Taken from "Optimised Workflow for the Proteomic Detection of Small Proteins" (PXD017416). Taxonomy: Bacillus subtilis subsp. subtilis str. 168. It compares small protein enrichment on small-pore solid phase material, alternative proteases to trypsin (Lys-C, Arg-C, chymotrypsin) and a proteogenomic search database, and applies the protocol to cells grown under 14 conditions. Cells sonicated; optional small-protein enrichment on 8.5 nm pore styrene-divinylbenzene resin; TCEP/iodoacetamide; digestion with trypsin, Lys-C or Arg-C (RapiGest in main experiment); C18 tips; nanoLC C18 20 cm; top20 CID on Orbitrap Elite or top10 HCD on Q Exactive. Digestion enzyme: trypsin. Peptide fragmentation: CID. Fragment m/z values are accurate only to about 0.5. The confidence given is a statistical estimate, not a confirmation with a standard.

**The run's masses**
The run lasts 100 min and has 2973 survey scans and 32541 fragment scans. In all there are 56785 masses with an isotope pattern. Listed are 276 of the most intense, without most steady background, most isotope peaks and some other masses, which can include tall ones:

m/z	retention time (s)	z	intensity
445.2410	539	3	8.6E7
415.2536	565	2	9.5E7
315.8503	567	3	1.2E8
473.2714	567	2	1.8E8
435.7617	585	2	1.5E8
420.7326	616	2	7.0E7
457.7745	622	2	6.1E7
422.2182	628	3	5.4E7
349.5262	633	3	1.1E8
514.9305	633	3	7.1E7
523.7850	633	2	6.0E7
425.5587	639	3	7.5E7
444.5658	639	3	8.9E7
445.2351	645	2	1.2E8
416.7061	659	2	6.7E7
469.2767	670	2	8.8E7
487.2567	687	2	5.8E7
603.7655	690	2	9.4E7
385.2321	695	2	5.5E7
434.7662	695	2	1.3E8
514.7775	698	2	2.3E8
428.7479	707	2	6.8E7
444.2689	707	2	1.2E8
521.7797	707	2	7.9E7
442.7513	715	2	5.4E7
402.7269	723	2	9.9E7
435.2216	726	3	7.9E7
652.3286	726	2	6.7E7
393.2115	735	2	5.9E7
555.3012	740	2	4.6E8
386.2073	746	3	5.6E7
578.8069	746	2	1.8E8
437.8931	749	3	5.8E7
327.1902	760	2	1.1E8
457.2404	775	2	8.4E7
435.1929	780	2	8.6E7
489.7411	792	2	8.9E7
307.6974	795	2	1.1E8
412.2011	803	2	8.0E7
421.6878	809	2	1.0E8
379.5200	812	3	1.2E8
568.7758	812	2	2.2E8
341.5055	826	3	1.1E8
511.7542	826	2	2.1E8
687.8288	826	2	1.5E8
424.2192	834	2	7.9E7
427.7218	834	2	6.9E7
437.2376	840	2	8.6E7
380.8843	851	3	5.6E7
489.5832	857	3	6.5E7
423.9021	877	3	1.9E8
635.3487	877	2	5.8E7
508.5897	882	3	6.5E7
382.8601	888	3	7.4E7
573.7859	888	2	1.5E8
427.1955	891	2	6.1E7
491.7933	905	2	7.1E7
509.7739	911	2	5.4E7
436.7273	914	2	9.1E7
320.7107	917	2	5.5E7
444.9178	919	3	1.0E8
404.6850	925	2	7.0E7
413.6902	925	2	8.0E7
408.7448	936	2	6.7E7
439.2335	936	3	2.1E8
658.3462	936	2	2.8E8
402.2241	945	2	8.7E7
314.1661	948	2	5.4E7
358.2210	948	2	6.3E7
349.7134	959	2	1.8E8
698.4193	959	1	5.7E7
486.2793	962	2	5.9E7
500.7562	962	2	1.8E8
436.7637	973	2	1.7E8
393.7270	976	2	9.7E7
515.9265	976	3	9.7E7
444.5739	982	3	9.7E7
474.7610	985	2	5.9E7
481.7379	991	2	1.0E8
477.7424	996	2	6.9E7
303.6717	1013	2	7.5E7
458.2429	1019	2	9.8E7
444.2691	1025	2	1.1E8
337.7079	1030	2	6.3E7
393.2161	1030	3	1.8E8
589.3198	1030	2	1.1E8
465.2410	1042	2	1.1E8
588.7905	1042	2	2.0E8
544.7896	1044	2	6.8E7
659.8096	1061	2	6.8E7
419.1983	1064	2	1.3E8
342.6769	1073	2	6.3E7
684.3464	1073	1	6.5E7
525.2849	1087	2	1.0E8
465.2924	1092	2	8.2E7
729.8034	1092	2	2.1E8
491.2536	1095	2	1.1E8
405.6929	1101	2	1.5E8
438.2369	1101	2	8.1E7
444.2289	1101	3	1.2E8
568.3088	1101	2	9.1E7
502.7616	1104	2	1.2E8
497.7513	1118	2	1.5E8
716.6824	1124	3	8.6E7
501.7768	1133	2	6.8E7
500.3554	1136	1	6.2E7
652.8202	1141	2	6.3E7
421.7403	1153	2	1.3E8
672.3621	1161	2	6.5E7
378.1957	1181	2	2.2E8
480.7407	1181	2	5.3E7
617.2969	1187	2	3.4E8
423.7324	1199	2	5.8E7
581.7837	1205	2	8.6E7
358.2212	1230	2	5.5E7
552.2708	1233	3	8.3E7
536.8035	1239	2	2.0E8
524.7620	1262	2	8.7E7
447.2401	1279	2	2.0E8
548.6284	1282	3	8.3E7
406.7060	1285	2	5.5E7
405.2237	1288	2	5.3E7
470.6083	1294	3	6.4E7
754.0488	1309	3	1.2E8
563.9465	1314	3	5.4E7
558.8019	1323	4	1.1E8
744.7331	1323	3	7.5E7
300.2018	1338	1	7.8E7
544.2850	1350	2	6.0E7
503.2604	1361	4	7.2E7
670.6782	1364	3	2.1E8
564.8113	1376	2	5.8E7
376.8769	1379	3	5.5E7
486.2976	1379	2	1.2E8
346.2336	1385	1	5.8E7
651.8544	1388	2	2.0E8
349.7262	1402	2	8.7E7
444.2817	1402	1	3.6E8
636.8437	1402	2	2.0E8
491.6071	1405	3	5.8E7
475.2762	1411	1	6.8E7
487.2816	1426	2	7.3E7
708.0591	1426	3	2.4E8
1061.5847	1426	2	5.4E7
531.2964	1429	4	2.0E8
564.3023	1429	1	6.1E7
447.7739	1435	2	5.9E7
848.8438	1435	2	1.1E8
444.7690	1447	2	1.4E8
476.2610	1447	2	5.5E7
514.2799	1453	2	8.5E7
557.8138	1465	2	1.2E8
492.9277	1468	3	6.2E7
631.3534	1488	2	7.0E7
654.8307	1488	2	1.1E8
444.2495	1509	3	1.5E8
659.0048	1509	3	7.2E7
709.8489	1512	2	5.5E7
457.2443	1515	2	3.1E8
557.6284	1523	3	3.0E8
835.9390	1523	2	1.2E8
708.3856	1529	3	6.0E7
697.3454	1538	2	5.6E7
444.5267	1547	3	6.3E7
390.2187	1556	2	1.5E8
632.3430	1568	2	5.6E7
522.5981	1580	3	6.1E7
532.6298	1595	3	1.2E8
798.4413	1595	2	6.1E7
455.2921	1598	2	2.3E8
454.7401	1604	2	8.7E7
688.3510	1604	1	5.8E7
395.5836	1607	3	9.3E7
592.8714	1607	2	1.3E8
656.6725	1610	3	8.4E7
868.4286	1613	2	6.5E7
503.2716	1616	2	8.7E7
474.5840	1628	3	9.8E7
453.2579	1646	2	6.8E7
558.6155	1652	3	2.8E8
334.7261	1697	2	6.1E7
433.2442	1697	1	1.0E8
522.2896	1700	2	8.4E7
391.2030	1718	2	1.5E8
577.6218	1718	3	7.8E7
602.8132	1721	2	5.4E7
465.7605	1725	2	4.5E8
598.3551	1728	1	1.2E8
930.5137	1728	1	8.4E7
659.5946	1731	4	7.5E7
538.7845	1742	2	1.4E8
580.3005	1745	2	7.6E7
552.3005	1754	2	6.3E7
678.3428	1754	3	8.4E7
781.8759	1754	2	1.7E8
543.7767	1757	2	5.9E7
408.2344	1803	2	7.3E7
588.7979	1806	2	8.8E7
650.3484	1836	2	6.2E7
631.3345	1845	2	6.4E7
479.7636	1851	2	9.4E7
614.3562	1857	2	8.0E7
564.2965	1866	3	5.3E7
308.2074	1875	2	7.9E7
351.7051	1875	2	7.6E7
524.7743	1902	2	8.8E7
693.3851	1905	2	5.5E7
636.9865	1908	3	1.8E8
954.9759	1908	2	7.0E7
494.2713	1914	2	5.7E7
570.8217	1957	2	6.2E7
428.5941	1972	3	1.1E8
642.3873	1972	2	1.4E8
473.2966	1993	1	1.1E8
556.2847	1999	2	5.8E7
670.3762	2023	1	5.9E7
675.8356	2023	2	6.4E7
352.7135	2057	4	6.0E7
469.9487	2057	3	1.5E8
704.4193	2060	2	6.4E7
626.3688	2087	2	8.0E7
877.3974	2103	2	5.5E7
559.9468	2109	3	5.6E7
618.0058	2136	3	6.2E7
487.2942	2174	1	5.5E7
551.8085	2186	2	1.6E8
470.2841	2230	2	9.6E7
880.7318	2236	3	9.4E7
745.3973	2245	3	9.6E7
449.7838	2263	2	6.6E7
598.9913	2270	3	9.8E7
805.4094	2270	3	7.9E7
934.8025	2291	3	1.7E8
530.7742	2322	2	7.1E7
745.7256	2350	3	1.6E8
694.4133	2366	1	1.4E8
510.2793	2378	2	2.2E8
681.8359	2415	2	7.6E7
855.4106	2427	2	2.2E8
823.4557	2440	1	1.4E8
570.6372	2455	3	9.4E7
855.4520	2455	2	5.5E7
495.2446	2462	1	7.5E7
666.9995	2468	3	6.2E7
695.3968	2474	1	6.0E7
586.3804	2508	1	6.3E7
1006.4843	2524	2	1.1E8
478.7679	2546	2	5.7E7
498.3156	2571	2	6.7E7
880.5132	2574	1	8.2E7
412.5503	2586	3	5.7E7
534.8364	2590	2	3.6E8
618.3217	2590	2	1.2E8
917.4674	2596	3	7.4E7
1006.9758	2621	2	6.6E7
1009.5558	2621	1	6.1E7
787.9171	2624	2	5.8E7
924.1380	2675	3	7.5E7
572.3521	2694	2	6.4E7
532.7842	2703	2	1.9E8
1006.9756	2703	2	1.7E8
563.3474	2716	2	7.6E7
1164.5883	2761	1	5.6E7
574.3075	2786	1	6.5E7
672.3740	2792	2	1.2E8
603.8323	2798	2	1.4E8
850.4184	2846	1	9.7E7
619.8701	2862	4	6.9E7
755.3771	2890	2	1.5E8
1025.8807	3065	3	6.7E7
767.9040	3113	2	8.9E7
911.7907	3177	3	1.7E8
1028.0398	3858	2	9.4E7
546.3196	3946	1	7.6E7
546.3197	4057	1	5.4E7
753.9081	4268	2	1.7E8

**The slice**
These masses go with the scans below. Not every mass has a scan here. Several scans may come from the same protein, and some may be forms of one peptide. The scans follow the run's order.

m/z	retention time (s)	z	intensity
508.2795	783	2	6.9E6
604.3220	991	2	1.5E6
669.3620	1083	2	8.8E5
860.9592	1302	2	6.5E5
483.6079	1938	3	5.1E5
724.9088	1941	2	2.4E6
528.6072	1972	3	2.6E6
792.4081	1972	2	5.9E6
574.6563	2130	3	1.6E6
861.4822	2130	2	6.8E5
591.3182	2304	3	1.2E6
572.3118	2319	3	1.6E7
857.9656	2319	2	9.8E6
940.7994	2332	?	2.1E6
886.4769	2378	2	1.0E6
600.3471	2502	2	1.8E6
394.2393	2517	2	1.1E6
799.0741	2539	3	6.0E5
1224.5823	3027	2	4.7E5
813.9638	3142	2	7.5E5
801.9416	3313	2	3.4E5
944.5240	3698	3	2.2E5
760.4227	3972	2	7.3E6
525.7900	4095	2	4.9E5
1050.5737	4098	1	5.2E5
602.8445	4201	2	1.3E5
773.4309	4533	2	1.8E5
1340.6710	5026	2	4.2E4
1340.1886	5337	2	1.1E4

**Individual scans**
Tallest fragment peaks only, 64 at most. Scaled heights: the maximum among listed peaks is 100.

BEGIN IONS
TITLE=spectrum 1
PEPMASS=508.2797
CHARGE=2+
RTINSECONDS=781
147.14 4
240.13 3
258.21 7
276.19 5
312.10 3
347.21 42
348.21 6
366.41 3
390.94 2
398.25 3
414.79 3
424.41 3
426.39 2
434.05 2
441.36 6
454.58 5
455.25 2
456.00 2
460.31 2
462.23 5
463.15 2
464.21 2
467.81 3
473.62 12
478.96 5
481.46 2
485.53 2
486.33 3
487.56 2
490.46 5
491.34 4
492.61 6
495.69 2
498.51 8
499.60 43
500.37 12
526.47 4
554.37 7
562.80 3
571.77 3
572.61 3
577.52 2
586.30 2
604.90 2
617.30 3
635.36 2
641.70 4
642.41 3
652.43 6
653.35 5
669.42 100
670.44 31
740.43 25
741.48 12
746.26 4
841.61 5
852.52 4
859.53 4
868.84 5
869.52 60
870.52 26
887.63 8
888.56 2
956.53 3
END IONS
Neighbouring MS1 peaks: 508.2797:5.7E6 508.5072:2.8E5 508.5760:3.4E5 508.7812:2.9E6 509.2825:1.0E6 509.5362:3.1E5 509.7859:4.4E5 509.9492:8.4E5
Plausible peptides: {"RLGNLDAEK": "99%"}
From: Fumarate hydratase class II (fumC, P07343)
Assignments:
| m/z | ion |
|---|---|
| 147.14 | y1 |
| 276.19 | y2 |
| 347.21 | y3 |
| 462.23 | y4 |
| 859.53 | y8 |
| 441.36 | b4 |
| 554.37 | b5 |
| 669.42 | b6 |
| 740.43 | b7 |
| 869.52 | b8 |
| 258.21 | y2-H2O |
| 652.43 | b6-NH3 |
| 852.52 | b8-NH3 |
| 499.60 | precursor-H2O++ |
| 670.44 | b6 M+1 |
| 741.48 | b7 M+1 |
| 870.52 | b8 M+1 |

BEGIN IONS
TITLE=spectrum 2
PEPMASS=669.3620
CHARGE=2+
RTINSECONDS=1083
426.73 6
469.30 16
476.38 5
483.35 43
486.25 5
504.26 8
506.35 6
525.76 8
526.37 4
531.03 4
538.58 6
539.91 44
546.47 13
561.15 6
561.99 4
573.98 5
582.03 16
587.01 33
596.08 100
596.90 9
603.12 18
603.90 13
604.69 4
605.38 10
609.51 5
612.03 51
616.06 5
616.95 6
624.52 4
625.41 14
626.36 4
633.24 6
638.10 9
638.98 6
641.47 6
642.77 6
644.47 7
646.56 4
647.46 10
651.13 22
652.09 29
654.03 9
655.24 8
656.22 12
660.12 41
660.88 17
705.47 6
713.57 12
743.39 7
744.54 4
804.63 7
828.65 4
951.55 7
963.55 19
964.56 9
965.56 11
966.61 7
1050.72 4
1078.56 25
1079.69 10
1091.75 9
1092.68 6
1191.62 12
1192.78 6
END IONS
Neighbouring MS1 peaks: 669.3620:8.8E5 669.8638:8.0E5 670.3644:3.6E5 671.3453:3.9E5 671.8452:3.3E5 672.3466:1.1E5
Plausible peptides: {"DQEHDRALIIK": "99%"}
From: Methylthioribose kinase (mtnK, O31663)
Assignments:
| m/z | ion |
|---|---|
| 486.25 | y4 |
| 713.57 | y6 |
| 828.65 | y7 |
| 612.03 | y10++ |
| 625.41 | b5 |
| 1078.56 | b9 |
| 539.91 | b9++ |
| 1191.62 | b10 |
| 469.30 | y4-NH3 |
| 603.12 | y10-H2O++ |
| 483.35 | y8++ or b8++ |
| 965.56 | y8 or b8 |
| 660.12 | precursor-H2O++ |
| 626.36 | b5 M+1 |
| 1079.69 | b9 M+1 |
| 1192.78 | b10 M+1 |

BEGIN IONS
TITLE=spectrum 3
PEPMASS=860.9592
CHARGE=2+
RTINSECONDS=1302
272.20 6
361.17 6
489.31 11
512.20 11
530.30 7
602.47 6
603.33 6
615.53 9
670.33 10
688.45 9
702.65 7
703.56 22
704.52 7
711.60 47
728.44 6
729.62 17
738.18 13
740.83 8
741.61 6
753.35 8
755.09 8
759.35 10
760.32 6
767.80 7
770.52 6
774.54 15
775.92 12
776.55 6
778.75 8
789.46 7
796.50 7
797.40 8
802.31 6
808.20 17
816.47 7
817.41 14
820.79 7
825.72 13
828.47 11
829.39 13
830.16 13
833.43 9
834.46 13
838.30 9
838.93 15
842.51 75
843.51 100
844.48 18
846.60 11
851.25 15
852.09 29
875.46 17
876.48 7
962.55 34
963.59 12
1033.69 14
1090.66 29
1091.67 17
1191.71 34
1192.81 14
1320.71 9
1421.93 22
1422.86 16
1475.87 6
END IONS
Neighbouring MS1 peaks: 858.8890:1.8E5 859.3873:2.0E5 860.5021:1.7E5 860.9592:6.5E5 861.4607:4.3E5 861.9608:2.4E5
Plausible peptides: {"(cam)-IETETGASTATISRVK": "85%"}
From: Uncharacterized protein YerC (yerC, Q7BVT7)
Assignments:
| m/z | ion |
|---|---|
| 489.31 | y4 |
| 602.47 | y5 |
| 703.56 | y6 |
| 774.54 | y7 |
| 875.46 | y8 |
| 962.55 | y9 |
| 1033.69 | y10 |
| 1090.66 | y11 |
| 1191.71 | y12 |
| 1320.71 | y13 |
| 1421.93 | y14 |
| 711.60 | y14++ |
| 775.92 | y15++ |
| 530.30 | b4 |
| 688.45 | b6 |
| 759.35 | b7 |
| 846.60 | b8 |
| 1475.87 | b14 |
| 702.65 | y14-H2O++ |
| 512.20 | b4-H2O |
| 670.33 | b6-H2O |
| 828.47 | b8-H2O |
| 272.20 | a2 |
| 852.09 | precursor-H2O++ |
| 704.52 | y6 M+1 |
| 760.32 | b7 M+1 |
| 876.48 | y8 M+1 |
| 963.59 | y9 M+1 |
| 1091.67 | y11 M+1 |
| 1192.81 | y12 M+1 |
| 1422.86 | y14 M+1 |

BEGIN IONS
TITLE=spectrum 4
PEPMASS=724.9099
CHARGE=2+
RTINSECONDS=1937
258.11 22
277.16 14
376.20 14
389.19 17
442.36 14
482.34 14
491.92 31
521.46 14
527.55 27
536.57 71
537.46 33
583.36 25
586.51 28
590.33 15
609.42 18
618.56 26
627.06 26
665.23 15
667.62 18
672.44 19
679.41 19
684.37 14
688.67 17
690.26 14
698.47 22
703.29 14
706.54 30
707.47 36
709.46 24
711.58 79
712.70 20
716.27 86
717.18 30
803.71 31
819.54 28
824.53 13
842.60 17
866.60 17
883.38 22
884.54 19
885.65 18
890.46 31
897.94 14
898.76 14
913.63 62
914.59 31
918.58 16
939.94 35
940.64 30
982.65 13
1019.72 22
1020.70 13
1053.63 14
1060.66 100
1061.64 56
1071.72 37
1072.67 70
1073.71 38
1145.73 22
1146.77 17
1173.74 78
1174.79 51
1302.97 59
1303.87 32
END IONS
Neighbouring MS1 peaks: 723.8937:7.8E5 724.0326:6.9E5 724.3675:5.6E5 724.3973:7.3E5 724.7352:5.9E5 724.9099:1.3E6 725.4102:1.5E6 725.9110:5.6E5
Plausible peptides: {"RLALETGTAFIEK": "99%"}
From: Methylthioribose kinase (mtnK, O31663)
Assignments:
| m/z | ion |
|---|---|
| 389.19 | y3 |
| 536.57 | y4 |
| 866.60 | y8 |
| 583.36 | b5 |
| 684.37 | b6 |
| 842.60 | b8 |
| 913.63 | b9 |
| 1060.66 | b10 |
| 1173.74 | b11 |
| 824.53 | b8-H2O |
| 1145.73 | a11 |
| 590.33 | y11++ or y5-NH3 |
| 716.27 | precursor-H2O++ |
| 537.46 | y4 M+1 |
| 914.59 | b9 M+1 |
| 1061.64 | b10 M+1 |
| 1174.79 | b11 M+1 |

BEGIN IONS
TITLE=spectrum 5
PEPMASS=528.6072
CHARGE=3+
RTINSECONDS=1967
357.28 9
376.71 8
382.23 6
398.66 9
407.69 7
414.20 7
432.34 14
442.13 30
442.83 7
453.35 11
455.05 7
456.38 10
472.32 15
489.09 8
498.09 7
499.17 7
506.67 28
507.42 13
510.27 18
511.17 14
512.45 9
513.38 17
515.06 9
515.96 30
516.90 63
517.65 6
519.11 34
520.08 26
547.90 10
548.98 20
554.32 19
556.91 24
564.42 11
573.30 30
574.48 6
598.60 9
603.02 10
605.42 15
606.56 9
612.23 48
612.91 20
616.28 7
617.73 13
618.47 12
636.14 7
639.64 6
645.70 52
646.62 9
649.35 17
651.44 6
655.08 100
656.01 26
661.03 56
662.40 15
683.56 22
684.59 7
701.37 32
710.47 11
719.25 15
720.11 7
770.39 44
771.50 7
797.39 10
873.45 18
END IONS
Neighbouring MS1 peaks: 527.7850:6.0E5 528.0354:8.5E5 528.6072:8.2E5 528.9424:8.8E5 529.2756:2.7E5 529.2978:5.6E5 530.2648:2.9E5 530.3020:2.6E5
Plausible peptides: {"HSVMVTDLQTDPLK": "99%"}
From: General stress protein Ctc (ctc, P14194)
Assignments:
| m/z | ion |
|---|---|
| 357.28 | y3 |
| 472.32 | y4 |
| 573.30 | y5 |
| 701.37 | y6 |
| 407.69 | y7++ |
| 515.96 | y9++ |
| 554.32 | b5 |
| 770.39 | b7 |
| 547.90 | b10-H2O++ |
| 605.42 | b11-H2O++ |
| 710.47 | b13-H2O++ |
| 574.48 | y5 M+1 |
| 771.50 | b7 M+1 |

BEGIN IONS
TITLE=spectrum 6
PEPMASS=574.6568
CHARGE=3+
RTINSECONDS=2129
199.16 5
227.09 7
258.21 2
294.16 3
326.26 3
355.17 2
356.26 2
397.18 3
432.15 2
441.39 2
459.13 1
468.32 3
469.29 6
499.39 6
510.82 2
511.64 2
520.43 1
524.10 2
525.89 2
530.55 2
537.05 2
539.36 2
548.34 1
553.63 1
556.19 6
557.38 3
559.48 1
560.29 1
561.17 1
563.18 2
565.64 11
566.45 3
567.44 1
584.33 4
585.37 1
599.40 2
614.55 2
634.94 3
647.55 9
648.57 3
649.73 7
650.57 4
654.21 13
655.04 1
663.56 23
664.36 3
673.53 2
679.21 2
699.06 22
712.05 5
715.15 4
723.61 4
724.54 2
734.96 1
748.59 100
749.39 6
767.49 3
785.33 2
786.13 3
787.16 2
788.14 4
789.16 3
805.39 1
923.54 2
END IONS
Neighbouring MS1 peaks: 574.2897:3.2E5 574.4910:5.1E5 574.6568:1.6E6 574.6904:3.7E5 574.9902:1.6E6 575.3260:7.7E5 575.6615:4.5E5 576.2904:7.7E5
Plausible peptides: {"LIVAGASAYPRTIDFK": "99%"}
From: Serine hydroxymethyltransferase (glyA, P39148)
Assignments:
| m/z | ion |
|---|---|
| 294.16 | y2 |
| 599.40 | y10++ |
| 634.94 | y11++ |
| 663.56 | y12++ |
| 699.06 | y13++ |
| 748.59 | y14++ |
| 227.09 | b2 |
| 326.26 | b3 |
| 397.18 | b4 |
| 715.15 | b14++ |
| 654.21 | y12-H2O++ |

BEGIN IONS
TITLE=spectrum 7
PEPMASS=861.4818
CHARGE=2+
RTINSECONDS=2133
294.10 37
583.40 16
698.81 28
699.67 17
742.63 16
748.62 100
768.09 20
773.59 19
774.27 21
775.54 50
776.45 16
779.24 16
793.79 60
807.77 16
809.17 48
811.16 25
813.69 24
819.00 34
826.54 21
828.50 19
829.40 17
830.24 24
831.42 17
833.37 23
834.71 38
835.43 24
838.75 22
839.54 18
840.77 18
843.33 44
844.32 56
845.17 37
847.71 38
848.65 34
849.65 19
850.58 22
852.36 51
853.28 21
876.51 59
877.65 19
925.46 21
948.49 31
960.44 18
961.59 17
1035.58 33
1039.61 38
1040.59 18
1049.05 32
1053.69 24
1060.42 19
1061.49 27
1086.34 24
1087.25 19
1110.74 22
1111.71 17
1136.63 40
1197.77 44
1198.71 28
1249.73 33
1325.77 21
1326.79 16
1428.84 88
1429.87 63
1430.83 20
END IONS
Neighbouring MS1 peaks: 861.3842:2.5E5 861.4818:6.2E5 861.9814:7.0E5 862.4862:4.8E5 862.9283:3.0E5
The same neutral mass as scan 6, in a different charge state and at about the same time. Recurring here: that scan's y2, y13++ and y14++.
Plausible peptides: {"LIVAGASAYPRTIDFK": "99%"}
From: Serine hydroxymethyltransferase (glyA, P39148)
Assignments:
| m/z | ion |
|---|---|
| 294.10 | y2 |
| 876.51 | y7 |
| 1039.61 | y8 |
| 1110.74 | y9 |
| 1197.77 | y10 |
| 1325.77 | y12 |
| 698.81 | y13++ |
| 748.62 | y14++ |
| 1428.84 | b14 |
| 828.50 | b9-H2O |
| 925.46 | b10-H2O |
| 852.36 | precursor-H2O++ |
| 877.65 | y7 M+1 |
| 1040.59 | y8 M+1 |
| 1111.71 | y9 M+1 |
| 1198.71 | y10 M+1 |
| 1326.79 | y12 M+1 |
| 1429.87 | b14 M+1 |

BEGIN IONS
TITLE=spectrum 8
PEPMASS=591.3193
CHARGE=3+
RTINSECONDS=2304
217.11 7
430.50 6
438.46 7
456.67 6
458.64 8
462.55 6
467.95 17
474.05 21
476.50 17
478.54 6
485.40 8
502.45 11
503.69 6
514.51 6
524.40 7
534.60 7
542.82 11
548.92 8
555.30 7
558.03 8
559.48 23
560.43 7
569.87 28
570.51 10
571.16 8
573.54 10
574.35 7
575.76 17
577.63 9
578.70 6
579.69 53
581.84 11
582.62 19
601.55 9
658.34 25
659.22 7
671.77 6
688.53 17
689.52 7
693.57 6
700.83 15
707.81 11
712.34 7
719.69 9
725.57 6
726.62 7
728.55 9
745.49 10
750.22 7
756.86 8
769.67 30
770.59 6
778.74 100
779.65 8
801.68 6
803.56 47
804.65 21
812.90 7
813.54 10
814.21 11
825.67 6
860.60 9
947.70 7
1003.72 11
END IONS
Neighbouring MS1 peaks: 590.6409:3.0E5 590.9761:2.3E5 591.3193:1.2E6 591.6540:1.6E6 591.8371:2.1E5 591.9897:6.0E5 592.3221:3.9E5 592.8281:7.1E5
Plausible peptides: {"DTGNK(cam)PVSLDSVELIK": "25%", "DTGNKPVSLDSVE(cam)LIK": "20%", "(cam)-DTGNKPVSLDSVELIK": "15%", "DTGNKPVSLD(cam)SVELIK": "5%"}
Positional isomers that this scan does not fully resolve.
From: General stress protein Ctc (ctc, P14194), if the peptide is right
Assignments under the best match:
| m/z | ion |
|---|---|
| 502.45 | y4 |
| 601.55 | y5 |
| 688.53 | y6 |
| 803.56 | y7 |
| 1003.72 | y9 |
| 750.22 | y13++ |
| 778.74 | y14++ |
| 217.11 | b2 |
| 700.83 | b13++ |
| 813.54 | b15++ |
| 555.30 | b5-H2O |
| 476.50 | b9-H2O++ |
| 577.63 | b11-H2O++ |
| 769.67 | y14-H2O++ or b7 |
| 689.52 | y6 M+1 |
| 804.65 | y7 M+1 |

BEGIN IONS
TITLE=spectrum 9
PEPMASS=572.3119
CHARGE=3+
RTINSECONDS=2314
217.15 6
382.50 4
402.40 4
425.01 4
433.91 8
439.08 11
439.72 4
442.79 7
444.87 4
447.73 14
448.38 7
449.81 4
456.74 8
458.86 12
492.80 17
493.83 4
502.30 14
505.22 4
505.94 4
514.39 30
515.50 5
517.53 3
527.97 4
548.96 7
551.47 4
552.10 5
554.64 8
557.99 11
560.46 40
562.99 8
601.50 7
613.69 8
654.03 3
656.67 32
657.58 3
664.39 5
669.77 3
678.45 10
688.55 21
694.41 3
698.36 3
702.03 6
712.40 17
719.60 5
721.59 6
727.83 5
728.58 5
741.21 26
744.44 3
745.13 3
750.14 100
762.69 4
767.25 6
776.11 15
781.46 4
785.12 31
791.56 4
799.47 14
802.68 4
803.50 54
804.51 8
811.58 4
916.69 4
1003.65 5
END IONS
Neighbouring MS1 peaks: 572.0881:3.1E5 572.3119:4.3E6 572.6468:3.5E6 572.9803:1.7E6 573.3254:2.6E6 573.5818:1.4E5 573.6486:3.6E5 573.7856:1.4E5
Plausible peptides: {"DTGNKPVSLDSVELIK": "99%"}
From: General stress protein Ctc (ctc, P14194)
Assignments:
| m/z | ion |
|---|---|
| 601.50 | y5 |
| 688.55 | y6 |
| 803.50 | y7 |
| 916.69 | y8 |
| 458.86 | y8++ |
| 1003.65 | y9 |
| 721.59 | y13++ |
| 750.14 | y14++ |
| 217.15 | b2 |
| 712.40 | b7 |
| 799.47 | b8 |
| 514.39 | b10++ |
| 557.99 | b11++ |
| 785.12 | b15++ |
| 741.21 | y14-H2O++ |
| 694.41 | b7-H2O |
| 781.46 | b8-H2O |
| 447.73 | b9-H2O++ |
| 776.11 | b15-H2O++ |
| 502.30 | y4 or y9++ |
| 804.51 | y7 M+1 |

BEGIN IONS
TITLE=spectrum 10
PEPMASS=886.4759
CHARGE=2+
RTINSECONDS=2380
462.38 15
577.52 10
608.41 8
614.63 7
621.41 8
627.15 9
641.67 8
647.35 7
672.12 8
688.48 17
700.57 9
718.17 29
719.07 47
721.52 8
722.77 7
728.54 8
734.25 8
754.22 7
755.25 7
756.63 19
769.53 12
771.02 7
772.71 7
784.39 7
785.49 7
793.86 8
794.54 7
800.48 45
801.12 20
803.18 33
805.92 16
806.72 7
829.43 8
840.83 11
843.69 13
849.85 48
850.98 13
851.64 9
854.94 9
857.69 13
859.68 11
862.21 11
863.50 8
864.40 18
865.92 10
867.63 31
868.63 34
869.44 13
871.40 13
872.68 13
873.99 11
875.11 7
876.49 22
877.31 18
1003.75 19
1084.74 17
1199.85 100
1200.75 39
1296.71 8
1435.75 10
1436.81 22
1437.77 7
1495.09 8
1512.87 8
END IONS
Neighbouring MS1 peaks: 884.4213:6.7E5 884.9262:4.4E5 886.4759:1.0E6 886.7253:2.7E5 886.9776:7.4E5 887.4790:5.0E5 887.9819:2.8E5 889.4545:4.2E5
Relative to scan 9, this peptide measures about 57.02 Da heavier. The peaks in common include scan 9's y6, y9 and y13++. Moved by the same mass: scan 9's b7 to 769.53.
Plausible peptides: {"(cam)-DTGNKPVSLDSVELIK": "55%", "D(cam)TGNKPVSLDSVELIK": "20%"}
Positional isomers that this scan does not fully resolve.
From: General stress protein Ctc (ctc, P14194), if the peptide is right
Assignments under the best match:
| m/z | ion |
|---|---|
| 688.48 | y6 |
| 1003.75 | y9 |
| 1199.85 | y11 |
| 721.52 | y13++ |
| 800.48 | y15++ |
| 769.53 | b7 |
| 1084.74 | b10 |
| 700.57 | b13++ |
| 1512.87 | b14 |
| 785.49 | y7-H2O |
| 1200.75 | y11 M+1 |

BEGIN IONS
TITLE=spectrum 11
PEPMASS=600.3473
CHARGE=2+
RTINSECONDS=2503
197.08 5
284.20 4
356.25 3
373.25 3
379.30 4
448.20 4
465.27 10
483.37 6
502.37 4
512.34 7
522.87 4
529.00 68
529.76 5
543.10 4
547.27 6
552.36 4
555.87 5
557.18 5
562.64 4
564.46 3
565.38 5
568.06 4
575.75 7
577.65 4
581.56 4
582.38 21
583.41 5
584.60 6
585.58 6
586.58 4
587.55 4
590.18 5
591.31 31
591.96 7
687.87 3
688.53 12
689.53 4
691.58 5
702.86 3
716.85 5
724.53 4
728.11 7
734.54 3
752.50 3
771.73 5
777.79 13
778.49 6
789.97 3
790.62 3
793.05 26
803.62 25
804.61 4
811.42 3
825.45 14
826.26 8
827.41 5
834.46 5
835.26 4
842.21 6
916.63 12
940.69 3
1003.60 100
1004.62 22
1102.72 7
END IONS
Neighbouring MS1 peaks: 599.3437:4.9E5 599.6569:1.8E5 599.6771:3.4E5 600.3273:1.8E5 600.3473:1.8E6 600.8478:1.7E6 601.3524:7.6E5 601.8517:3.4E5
Against scan 9, the neutral mass is about 515.23 Da lighter. Recurring here: that scan's y6, y7, y8 and y9. Shifted by that mass: scan 9's b8 to 284.20 (b3 here).
Plausible peptides: {"PVSLDSVELIK": "99%"}
From: General stress protein Ctc (ctc, P14194)
Assignments:
| m/z | ion |
|---|---|
| 502.37 | y4 |
| 688.53 | y6 |
| 803.62 | y7 |
| 916.63 | y8 |
| 1003.60 | y9 |
| 1102.72 | y10 |
| 284.20 | b3 |
| 512.34 | b5 |
| 940.69 | b9 |
| 379.30 | b4-H2O |
| 582.38 | b6-NH3 |
| 591.31 | precursor-H2O++ |
| 689.53 | y6 M+1 |
| 804.61 | y7 M+1 |
| 1004.62 | y9 M+1 |

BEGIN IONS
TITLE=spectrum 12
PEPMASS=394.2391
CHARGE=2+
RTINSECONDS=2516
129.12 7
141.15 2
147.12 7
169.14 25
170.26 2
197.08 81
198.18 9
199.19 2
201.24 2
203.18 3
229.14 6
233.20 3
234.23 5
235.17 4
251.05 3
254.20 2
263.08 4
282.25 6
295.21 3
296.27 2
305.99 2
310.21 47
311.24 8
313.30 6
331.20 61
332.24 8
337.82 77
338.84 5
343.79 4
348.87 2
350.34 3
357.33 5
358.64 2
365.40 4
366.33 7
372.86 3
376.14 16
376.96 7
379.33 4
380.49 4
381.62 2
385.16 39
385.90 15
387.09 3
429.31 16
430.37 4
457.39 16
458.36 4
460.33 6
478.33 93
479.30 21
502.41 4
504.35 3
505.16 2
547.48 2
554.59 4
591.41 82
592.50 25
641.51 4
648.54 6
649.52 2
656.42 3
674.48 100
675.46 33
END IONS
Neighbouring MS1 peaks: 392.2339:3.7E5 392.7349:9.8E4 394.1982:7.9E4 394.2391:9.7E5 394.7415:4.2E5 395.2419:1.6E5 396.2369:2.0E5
Plausible peptides: {"(+26)-LGLFPSK": "50%"}
From: Methylthioribose kinase (mtnK, O31663), if the peptide is right
Assignments:
| m/z | ion |
|---|---|
| 147.12 | y1 |
| 234.23 | y2 |
| 331.20 | y3 |
| 478.33 | y4 |
| 591.41 | y5 |
| 197.08 | b2 |
| 310.21 | b3 |
| 457.39 | b4 |
| 641.51 | b6 |
| 129.12 | y1-H2O |
| 460.33 | y4-H2O |
| 169.14 | a2 |
| 282.25 | a3 |
| 429.31 | a4 |
| 385.16 | precursor-H2O++ |
| 458.36 | b4 M+1 |
| 479.30 | y4 M+1 |
| 592.50 | y5 M+1 |

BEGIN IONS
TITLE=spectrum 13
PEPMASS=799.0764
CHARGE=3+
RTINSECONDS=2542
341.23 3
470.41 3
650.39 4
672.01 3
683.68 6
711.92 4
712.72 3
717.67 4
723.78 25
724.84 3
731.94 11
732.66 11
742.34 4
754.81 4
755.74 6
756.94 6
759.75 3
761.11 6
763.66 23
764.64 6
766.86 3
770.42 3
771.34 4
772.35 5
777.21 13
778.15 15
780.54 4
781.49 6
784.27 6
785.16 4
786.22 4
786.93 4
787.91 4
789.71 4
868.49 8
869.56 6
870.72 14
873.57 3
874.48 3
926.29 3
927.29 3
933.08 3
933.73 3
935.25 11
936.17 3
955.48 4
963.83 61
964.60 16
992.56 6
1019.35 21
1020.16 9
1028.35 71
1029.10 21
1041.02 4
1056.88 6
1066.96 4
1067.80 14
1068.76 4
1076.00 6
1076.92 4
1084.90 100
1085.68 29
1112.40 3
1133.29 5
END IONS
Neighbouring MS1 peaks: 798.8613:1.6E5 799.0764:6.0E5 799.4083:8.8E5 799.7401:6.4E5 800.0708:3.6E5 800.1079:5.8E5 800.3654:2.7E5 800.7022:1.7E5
Plausible peptides: {"(cam)-GLIEGENYPHLSQHIGEFLGK": "65%"}
From: Methylthioribose kinase (mtnK, O31663), if the peptide is right
Assignments:
| m/z | ion |
|---|---|
| 650.39 | y6 |
| 763.66 | y7 |
| 731.94 | y13++ |
| 870.72 | y15++ |
| 935.25 | y16++ |
| 963.83 | y17++ |
| 1084.90 | y19++ |
| 341.23 | b3 |
| 770.42 | b7 |
| 873.57 | b15++ |
| 723.78 | y19+++ or y13-NH3++ |
| 1019.35 | y18-H2O++ or y18-NH3++ |
| 1028.35 | y18++ or y9 |
| 764.64 | y7 M+1 |

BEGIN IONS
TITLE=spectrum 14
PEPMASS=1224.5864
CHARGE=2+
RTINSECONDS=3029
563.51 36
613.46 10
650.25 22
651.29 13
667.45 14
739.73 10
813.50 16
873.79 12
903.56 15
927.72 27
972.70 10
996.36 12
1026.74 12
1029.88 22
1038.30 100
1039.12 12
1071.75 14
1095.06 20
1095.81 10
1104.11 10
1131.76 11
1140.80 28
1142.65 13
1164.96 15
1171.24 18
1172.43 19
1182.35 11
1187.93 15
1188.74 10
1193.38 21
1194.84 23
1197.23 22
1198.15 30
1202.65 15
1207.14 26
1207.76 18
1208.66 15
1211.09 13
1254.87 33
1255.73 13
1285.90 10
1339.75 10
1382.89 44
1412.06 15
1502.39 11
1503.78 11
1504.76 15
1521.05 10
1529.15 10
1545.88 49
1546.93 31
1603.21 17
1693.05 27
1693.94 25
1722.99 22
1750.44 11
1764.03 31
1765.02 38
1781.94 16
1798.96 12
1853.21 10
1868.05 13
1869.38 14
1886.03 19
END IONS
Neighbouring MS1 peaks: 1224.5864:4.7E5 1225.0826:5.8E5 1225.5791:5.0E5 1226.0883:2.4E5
Plausible peptides: {"EMLPDVAFYQNNVNYSPTFAK": "90%"}
From: Thioredoxin-like protein YusE (yusE, O32171)
Assignments:
| m/z | ion |
|---|---|
| 563.51 | y5 |
| 813.50 | y7 |
| 927.72 | y8 |
| 1026.74 | y9 |
| 1140.80 | y10 |
| 1254.87 | y11 |
| 1382.89 | y12 |
| 1545.88 | y13 |
| 1693.05 | y14 |
| 1764.03 | y15 |
| 1038.30 | y18++ |
| 903.56 | b8 |
| 1194.84 | b10 |
| 1798.96 | b15 |
| 1886.03 | b16 |
| 667.45 | b6-H2O |
| 1781.94 | b15-NH3 |
| 1868.05 | b16-H2O |
| 1255.73 | y11 M+1 |
| 1546.93 | y13 M+1 |
| 1693.94 | y14 M+1 |
| 1765.02 | y15 M+1 |

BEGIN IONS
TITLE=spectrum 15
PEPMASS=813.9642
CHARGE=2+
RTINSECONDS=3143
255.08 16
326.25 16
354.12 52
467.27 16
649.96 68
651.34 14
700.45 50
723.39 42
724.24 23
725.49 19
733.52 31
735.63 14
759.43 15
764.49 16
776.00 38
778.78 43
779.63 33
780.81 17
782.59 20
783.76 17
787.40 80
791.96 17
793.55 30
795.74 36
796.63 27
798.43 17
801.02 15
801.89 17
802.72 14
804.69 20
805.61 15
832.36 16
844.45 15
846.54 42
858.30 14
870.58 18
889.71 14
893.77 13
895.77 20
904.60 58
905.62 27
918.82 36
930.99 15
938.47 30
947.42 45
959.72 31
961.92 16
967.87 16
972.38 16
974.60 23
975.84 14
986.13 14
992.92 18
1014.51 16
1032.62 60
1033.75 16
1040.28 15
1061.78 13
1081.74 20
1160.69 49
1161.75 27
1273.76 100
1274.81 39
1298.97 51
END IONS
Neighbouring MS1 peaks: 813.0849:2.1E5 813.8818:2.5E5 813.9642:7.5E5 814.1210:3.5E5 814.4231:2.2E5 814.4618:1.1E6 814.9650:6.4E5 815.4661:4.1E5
Plausible peptides: {"(+26)-NGGVLQQPLYALTVK": "35%"}
From: General stress protein Ctc (ctc, P14194), if the peptide is right
Assignments:
| m/z | ion |
|---|---|
| 904.60 | y8 |
| 1032.62 | y9 |
| 1160.69 | y10 |
| 1273.76 | y11 |
| 255.08 | b3 |
| 354.12 | b4 |
| 467.27 | b5 |
| 723.39 | b7 |
| 326.25 | a4 |
| 724.24 | b7 M+1 |
| 905.62 | y8 M+1 |
| 1033.75 | y9 M+1 |
| 1161.75 | y10 M+1 |
| 1274.81 | y11 M+1 |

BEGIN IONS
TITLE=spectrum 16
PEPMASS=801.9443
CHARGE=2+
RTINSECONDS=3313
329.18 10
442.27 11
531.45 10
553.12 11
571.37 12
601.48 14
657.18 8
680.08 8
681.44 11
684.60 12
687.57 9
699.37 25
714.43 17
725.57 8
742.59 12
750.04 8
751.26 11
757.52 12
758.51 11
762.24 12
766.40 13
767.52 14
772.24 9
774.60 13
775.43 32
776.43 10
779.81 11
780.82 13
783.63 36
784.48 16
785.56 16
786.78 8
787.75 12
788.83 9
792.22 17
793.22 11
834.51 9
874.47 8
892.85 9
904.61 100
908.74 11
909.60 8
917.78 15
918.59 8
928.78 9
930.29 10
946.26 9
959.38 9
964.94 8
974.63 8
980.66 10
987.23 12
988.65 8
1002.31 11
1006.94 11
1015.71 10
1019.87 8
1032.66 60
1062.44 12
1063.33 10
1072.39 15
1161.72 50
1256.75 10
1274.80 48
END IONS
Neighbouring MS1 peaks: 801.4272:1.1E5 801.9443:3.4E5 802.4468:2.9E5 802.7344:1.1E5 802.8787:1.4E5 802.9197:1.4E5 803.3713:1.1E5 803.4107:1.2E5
Plausible peptides: {"N(deam)GGVLQ(deam)QPLYALTVK": "95%"}
From: General stress protein Ctc (ctc, P14194)
Assignments:
| m/z | ion |
|---|---|
| 531.45 | y5 |
| 904.61 | y8 |
| 1032.66 | y9 |
| 1161.72 | y10 |
| 1274.80 | y11 |
| 687.57 | y12++ |
| 329.18 | b4 |
| 442.27 | b5 |
| 571.37 | b6 |
| 699.37 | b7 |
| 1256.75 | b12 |
| 681.44 | b7-H2O |

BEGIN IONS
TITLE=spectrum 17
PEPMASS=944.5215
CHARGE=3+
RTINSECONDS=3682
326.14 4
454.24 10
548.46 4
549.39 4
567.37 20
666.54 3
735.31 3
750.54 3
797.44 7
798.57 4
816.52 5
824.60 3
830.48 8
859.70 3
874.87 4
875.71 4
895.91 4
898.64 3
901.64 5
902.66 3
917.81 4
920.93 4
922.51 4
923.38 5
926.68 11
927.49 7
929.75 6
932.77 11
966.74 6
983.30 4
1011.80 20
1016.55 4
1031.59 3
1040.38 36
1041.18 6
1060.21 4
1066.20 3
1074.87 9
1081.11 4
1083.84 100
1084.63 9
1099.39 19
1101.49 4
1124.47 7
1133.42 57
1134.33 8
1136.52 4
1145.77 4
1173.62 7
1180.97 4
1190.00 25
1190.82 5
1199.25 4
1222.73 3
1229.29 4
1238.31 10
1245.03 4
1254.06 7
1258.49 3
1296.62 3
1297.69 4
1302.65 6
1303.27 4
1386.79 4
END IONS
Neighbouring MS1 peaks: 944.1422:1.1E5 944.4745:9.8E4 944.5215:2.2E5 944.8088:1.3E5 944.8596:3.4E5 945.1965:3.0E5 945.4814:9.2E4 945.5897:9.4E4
Plausible peptides: {"(+26)-EGIQLVSGGTDNHLILVDLRSLGLTGK": "40%"}
From: Serine hydroxymethyltransferase (glyA, P39148), if the peptide is right
Assignments:
| m/z | ion |
|---|---|
| 932.77 | y17++ |
| 983.30 | y18++ |
| 1011.80 | y19++ |
| 1040.38 | y20++ |
| 1083.84 | y21++ |
| 1133.42 | y22++ |
| 1190.00 | y23++ |
| 326.14 | b3 |
| 454.24 | b4 |
| 567.37 | b5 |
| 666.54 | b6 |
| 926.68 | y9-H2O |
| 1074.87 | y21-H2O++ |
| 549.39 | b5-H2O |
| 927.49 | y9-H2O M+1 |

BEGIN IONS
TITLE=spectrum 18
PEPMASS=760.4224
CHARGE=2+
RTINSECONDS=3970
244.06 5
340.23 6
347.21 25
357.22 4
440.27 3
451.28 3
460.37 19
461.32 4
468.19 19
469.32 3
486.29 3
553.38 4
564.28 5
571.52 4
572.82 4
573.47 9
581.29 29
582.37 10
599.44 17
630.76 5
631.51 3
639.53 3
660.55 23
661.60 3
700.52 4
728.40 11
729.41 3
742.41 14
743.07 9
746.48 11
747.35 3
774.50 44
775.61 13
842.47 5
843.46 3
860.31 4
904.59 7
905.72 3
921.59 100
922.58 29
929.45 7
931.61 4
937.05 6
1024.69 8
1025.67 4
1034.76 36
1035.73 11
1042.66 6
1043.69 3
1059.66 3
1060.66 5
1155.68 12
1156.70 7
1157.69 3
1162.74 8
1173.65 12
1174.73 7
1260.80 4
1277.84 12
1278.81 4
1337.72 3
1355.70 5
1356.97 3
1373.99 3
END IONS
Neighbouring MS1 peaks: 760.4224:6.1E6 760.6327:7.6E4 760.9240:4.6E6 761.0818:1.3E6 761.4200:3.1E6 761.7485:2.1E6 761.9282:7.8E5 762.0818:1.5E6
Plausible peptides: {"ELDQLFNSILSLK": "99%"}
From: Uncharacterized protein YerC (yerC, Q7BVT7)
Assignments:
| m/z | ion |
|---|---|
| 347.21 | y3 |
| 460.37 | y4 |
| 573.47 | y5 |
| 660.55 | y6 |
| 774.50 | y7 |
| 921.59 | y8 |
| 1034.76 | y9 |
| 1162.74 | y10 |
| 1277.84 | y11 |
| 639.53 | y11++ |
| 486.29 | b4 |
| 599.44 | b5 |
| 746.48 | b6 |
| 1060.66 | b9 |
| 1173.65 | b10 |
| 904.59 | y8-NH3 |
| 340.23 | b3-H2O |
| 468.19 | b4-H2O |
| 581.29 | b5-H2O |
| 728.40 | b6-H2O |
| 842.47 | b7-H2O |
| 929.45 | b8-H2O |
| 1042.66 | b9-H2O |
| 1155.68 | b10-H2O |
| 1355.70 | b12-H2O |
| 571.52 | a5 |
| 661.60 | y6 M+1 |
| 747.35 | b6 M+1 |
| 775.61 | y7 M+1 |
| 905.72 | y8-NH3 M+1 |
| 922.58 | y8 M+1 |
| 1035.73 | y9 M+1 |
| 1174.73 | b10 M+1 |
| 1278.81 | y11 M+1 |

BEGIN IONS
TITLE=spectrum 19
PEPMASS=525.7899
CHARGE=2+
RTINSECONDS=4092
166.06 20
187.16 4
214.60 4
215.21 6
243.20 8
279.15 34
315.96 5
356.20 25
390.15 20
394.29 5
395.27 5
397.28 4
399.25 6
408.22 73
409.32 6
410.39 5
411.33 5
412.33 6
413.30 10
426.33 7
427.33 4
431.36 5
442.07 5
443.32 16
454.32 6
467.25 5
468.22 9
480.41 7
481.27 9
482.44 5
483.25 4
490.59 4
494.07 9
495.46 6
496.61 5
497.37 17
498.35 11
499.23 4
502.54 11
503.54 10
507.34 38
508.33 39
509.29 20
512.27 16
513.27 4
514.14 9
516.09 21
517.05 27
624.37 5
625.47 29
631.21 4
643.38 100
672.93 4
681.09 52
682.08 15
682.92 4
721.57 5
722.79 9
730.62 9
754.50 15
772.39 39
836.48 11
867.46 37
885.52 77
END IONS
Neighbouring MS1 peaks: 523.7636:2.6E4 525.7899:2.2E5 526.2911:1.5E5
Plausible peptides: {"TITDVIELF": "99%"}
From: Methylthioribose kinase (mtnK, O31663)
Assignments:
| m/z | ion |
|---|---|
| 166.06 | y1 |
| 279.15 | y2 |
| 408.22 | y3 |
| 836.48 | y7 |
| 215.21 | b2 |
| 431.36 | b4 |
| 643.38 | b6 |
| 772.39 | b7 |
| 885.52 | b8 |
| 390.15 | y3-H2O |
| 413.30 | b4-H2O |
| 512.27 | b5-H2O |
| 754.50 | b7-H2O |
| 867.46 | b8-H2O |
| 187.16 | a2 |
| 517.05 | precursor-H2O++ |
| 409.32 | y3 M+1 |
| 513.27 | b5-H2O M+1 |

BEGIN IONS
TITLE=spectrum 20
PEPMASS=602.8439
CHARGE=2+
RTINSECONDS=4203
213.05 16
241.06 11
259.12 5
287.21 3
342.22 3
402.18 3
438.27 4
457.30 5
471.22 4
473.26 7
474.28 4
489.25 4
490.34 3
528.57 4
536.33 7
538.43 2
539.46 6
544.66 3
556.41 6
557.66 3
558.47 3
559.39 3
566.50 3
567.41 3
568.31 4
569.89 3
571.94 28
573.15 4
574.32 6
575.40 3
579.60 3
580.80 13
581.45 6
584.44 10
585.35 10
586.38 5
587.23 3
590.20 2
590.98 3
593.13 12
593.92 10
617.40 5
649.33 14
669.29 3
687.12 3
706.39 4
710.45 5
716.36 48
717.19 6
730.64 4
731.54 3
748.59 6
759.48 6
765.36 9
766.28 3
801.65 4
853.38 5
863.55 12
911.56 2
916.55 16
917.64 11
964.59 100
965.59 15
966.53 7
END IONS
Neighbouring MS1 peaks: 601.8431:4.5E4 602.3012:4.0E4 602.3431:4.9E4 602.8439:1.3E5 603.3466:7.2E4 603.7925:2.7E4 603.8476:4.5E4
Plausible peptides: {"(+26)-TITDVIELFK": "85%"}
From: Methylthioribose kinase (mtnK, O31663)
Assignments:
| m/z | ion |
|---|---|
| 536.33 | y4 |
| 649.33 | y5 |
| 748.59 | y6 |
| 863.55 | y7 |
| 964.59 | y8 |
| 241.06 | b2 |
| 342.22 | b3 |
| 457.30 | b4 |
| 556.41 | b5 |
| 669.29 | b6 |
| 911.56 | b8 |
| 538.43 | b5-H2O |
| 213.05 | a2 |
| 965.59 | y8 M+1 |

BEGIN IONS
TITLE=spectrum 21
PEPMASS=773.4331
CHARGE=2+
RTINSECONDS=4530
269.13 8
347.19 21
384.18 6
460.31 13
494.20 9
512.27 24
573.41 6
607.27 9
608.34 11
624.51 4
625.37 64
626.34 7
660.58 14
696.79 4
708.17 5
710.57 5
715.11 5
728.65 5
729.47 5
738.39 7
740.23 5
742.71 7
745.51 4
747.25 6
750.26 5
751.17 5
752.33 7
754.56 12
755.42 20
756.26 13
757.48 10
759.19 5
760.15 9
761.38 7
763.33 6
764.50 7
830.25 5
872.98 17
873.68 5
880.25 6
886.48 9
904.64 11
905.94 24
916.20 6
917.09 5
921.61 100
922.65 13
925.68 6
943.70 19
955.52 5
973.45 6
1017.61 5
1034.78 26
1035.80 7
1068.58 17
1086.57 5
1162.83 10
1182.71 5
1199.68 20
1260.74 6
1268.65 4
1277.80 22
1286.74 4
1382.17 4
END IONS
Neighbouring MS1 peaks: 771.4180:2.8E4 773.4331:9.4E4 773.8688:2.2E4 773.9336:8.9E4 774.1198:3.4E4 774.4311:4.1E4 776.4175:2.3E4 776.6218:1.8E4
Compared with scan 18, this peptide measures about 26.02 Da heavier. The peaks in common include scan 18's y3, y4, y5, y6, y8, y9, y10 and y11. Moved by the same mass: that scan's b4 to 512.27, b5 to 625.37, b9 to 1086.57, b10 to 1199.68.
Plausible peptides: {"(+26)-ELDQLFNSILSLK": "85%"}
From: Uncharacterized protein YerC (yerC, Q7BVT7)
Assignments:
| m/z | ion |
|---|---|
| 347.19 | y3 |
| 460.31 | y4 |
| 573.41 | y5 |
| 660.58 | y6 |
| 921.61 | y8 |
| 1034.78 | y9 |
| 1162.83 | y10 |
| 1277.80 | y11 |
| 269.13 | b2 |
| 384.18 | b3 |
| 512.27 | b4 |
| 625.37 | b5 |
| 886.48 | b7 |
| 973.45 | b8 |
| 1086.57 | b9 |
| 1199.68 | b10 |
| 1286.74 | b11 |
| 904.64 | y8-NH3 |
| 1017.61 | y9-NH3 |
| 1260.74 | y11-NH3 |
| 494.20 | b4-H2O |
| 607.27 | b5-H2O |
| 608.34 | b5-NH3 |
| 754.56 | b6-H2O |
| 755.42 | b6-NH3 |
| 955.52 | b8-H2O |
| 1068.58 | b9-H2O |
| 1182.71 | b10-NH3 |
| 1268.65 | b11-H2O |
| 764.50 | precursor-H2O++ |
| 626.34 | b5 M+1 |
| 922.65 | y8 M+1 |
| 1035.80 | y9 M+1 |

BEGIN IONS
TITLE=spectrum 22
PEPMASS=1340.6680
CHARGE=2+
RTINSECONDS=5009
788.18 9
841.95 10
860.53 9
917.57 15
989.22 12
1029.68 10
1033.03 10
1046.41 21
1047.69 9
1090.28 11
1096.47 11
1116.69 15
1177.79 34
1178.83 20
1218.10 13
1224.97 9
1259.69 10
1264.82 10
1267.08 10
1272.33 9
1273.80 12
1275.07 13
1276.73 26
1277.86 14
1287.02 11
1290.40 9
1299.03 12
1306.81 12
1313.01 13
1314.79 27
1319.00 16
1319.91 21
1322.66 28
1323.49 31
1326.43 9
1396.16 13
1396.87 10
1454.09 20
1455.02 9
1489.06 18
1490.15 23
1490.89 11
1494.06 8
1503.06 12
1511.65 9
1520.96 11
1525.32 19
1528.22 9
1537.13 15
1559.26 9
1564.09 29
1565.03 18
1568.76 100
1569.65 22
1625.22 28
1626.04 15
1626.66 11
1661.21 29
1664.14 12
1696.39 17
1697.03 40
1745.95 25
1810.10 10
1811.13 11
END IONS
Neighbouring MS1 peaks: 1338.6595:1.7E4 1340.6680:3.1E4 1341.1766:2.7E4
Plausible peptides: {"IELIASENFVSEAVMEAQGSVLTNK picked at isotope +1": "15%", "IELIASENFVSEAVMEAQGSVLTN(deam)K": "10%", "IELIASENFVSEAVMEAQ(deam)GSVLTNK": "10%"}
From: Serine hydroxymethyltransferase (glyA, P39148), if the peptide is right
Assignments under the best match:
| m/z | ion |
|---|---|
| 917.57 | y9 |
| 1177.79 | y11 |
| 1276.73 | y12 |
| 1810.10 | y17 |
| 1116.69 | b10 |
| 1029.68 | y10-NH3 |
| 1259.69 | y12-NH3 |
| 1314.79 | b12-H2O |
| 1745.95 | b16-NH3 |
| 1178.83 | y11 M+1 |
| 1277.86 | y12 M+1 |
| 1811.13 | y17 M+1 |

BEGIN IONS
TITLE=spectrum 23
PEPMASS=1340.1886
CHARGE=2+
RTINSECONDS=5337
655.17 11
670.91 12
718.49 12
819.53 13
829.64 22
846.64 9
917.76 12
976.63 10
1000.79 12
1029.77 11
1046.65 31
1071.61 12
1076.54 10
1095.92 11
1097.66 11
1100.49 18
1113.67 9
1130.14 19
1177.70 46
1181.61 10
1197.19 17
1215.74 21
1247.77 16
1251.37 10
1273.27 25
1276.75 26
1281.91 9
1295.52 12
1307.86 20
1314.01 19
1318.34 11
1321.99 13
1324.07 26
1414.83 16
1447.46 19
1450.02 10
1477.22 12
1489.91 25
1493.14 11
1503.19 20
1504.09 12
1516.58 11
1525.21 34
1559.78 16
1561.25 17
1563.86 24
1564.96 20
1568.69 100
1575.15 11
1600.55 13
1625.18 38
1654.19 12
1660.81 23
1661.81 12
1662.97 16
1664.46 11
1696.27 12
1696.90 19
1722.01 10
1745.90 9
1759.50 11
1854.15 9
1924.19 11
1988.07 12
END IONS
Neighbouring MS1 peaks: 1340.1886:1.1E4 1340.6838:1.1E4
Plausible peptides: {"IELIASENFVSEAVMEAQGSVLTNK": "90%"}
From: Serine hydroxymethyltransferase (glyA, P39148)
Assignments:
| m/z | ion |
|---|---|
| 718.49 | y7 |
| 846.64 | y8 |
| 1046.65 | y10 |
| 1177.70 | y11 |
| 1276.75 | y12 |
| 1563.86 | y15 |
| 1662.97 | y16 |
| 1745.90 | b16-NH3 |
| 1564.96 | y15 M+1 |

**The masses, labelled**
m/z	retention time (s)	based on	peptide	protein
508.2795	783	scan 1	RLGNLDAEK	fumC
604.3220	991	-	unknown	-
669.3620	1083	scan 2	DQEHDRALIIK	mtnK
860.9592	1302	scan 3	(cam)-IETETGASTATISRVK	yerC
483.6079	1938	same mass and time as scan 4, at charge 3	RLALETGTAFIEK	mtnK
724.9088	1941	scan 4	RLALETGTAFIEK	mtnK
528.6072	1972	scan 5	HSVMVTDLQTDPLK	ctc
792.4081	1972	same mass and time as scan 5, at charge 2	HSVMVTDLQTDPLK	ctc
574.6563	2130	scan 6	LIVAGASAYPRTIDFK	glyA
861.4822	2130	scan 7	LIVAGASAYPRTIDFK	glyA
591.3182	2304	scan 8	DTGNK(cam)PVSLDSVELIK (only a guess)	ctc, if the peptide is right
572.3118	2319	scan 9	DTGNKPVSLDSVELIK	ctc
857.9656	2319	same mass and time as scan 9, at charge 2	DTGNKPVSLDSVELIK	ctc
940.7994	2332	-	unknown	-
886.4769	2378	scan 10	(cam)-DTGNKPVSLDSVELIK (uncertain)	ctc, if the peptide is right
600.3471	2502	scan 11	PVSLDSVELIK	ctc
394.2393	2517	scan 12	(+26)-LGLFPSK (only a guess)	mtnK, if the peptide is right
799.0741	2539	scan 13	(cam)-GLIEGENYPHLSQHIGEFLGK (uncertain)	mtnK, if the peptide is right
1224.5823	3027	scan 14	EMLPDVAFYQNNVNYSPTFAK	yusE
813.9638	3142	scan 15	(+26)-NGGVLQQPLYALTVK (only a guess)	ctc, if the peptide is right
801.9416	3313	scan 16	N(deam)GGVLQ(deam)QPLYALTVK	ctc
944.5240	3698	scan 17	(+26)-EGIQLVSGGTDNHLILVDLRSLGLTGK (only a guess)	glyA, if the peptide is right
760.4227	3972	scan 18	ELDQLFNSILSLK	yerC
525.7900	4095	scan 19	TITDVIELF	mtnK
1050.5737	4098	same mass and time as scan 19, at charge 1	TITDVIELF	mtnK
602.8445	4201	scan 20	(+26)-TITDVIELFK	mtnK
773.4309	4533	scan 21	(+26)-ELDQLFNSILSLK	yerC
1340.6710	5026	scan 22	IELIASENFVSEAVMEAQGSVLTNK picked at isotope +1 (only a guess)	glyA, if the peptide is right
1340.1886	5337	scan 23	IELIASENFVSEAVMEAQGSVLTNK	glyA

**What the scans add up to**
- Scans 2, 4, 19 and 20: 4 peptides of Methylthioribose kinase (mtnK, O31663). These scans cover residues 51-61, 365-377 and 383-392 of its 397 residues. Scans 12 and 13 may belong here too.
- Scans 3, 18 and 21: 2 peptides of Uncharacterized protein YerC (yerC, Q7BVT7). These scans cover residues 10-22 and 62-77 of its 104 residues.
- Scans 5, 9, 11 and 16: 4 peptides of General stress protein Ctc (ctc, P14194). These scans cover residues 34-49, 69-82 and 116-130 of its 204 residues. Scans 8, 10 and 15 may belong here too.
- Scans 6, 7 and 23: 2 peptides of Serine hydroxymethyltransferase (glyA, P39148). These scans cover residues 26-50 and 166-181 of its 415 residues. Scans 17 and 22 may belong here too.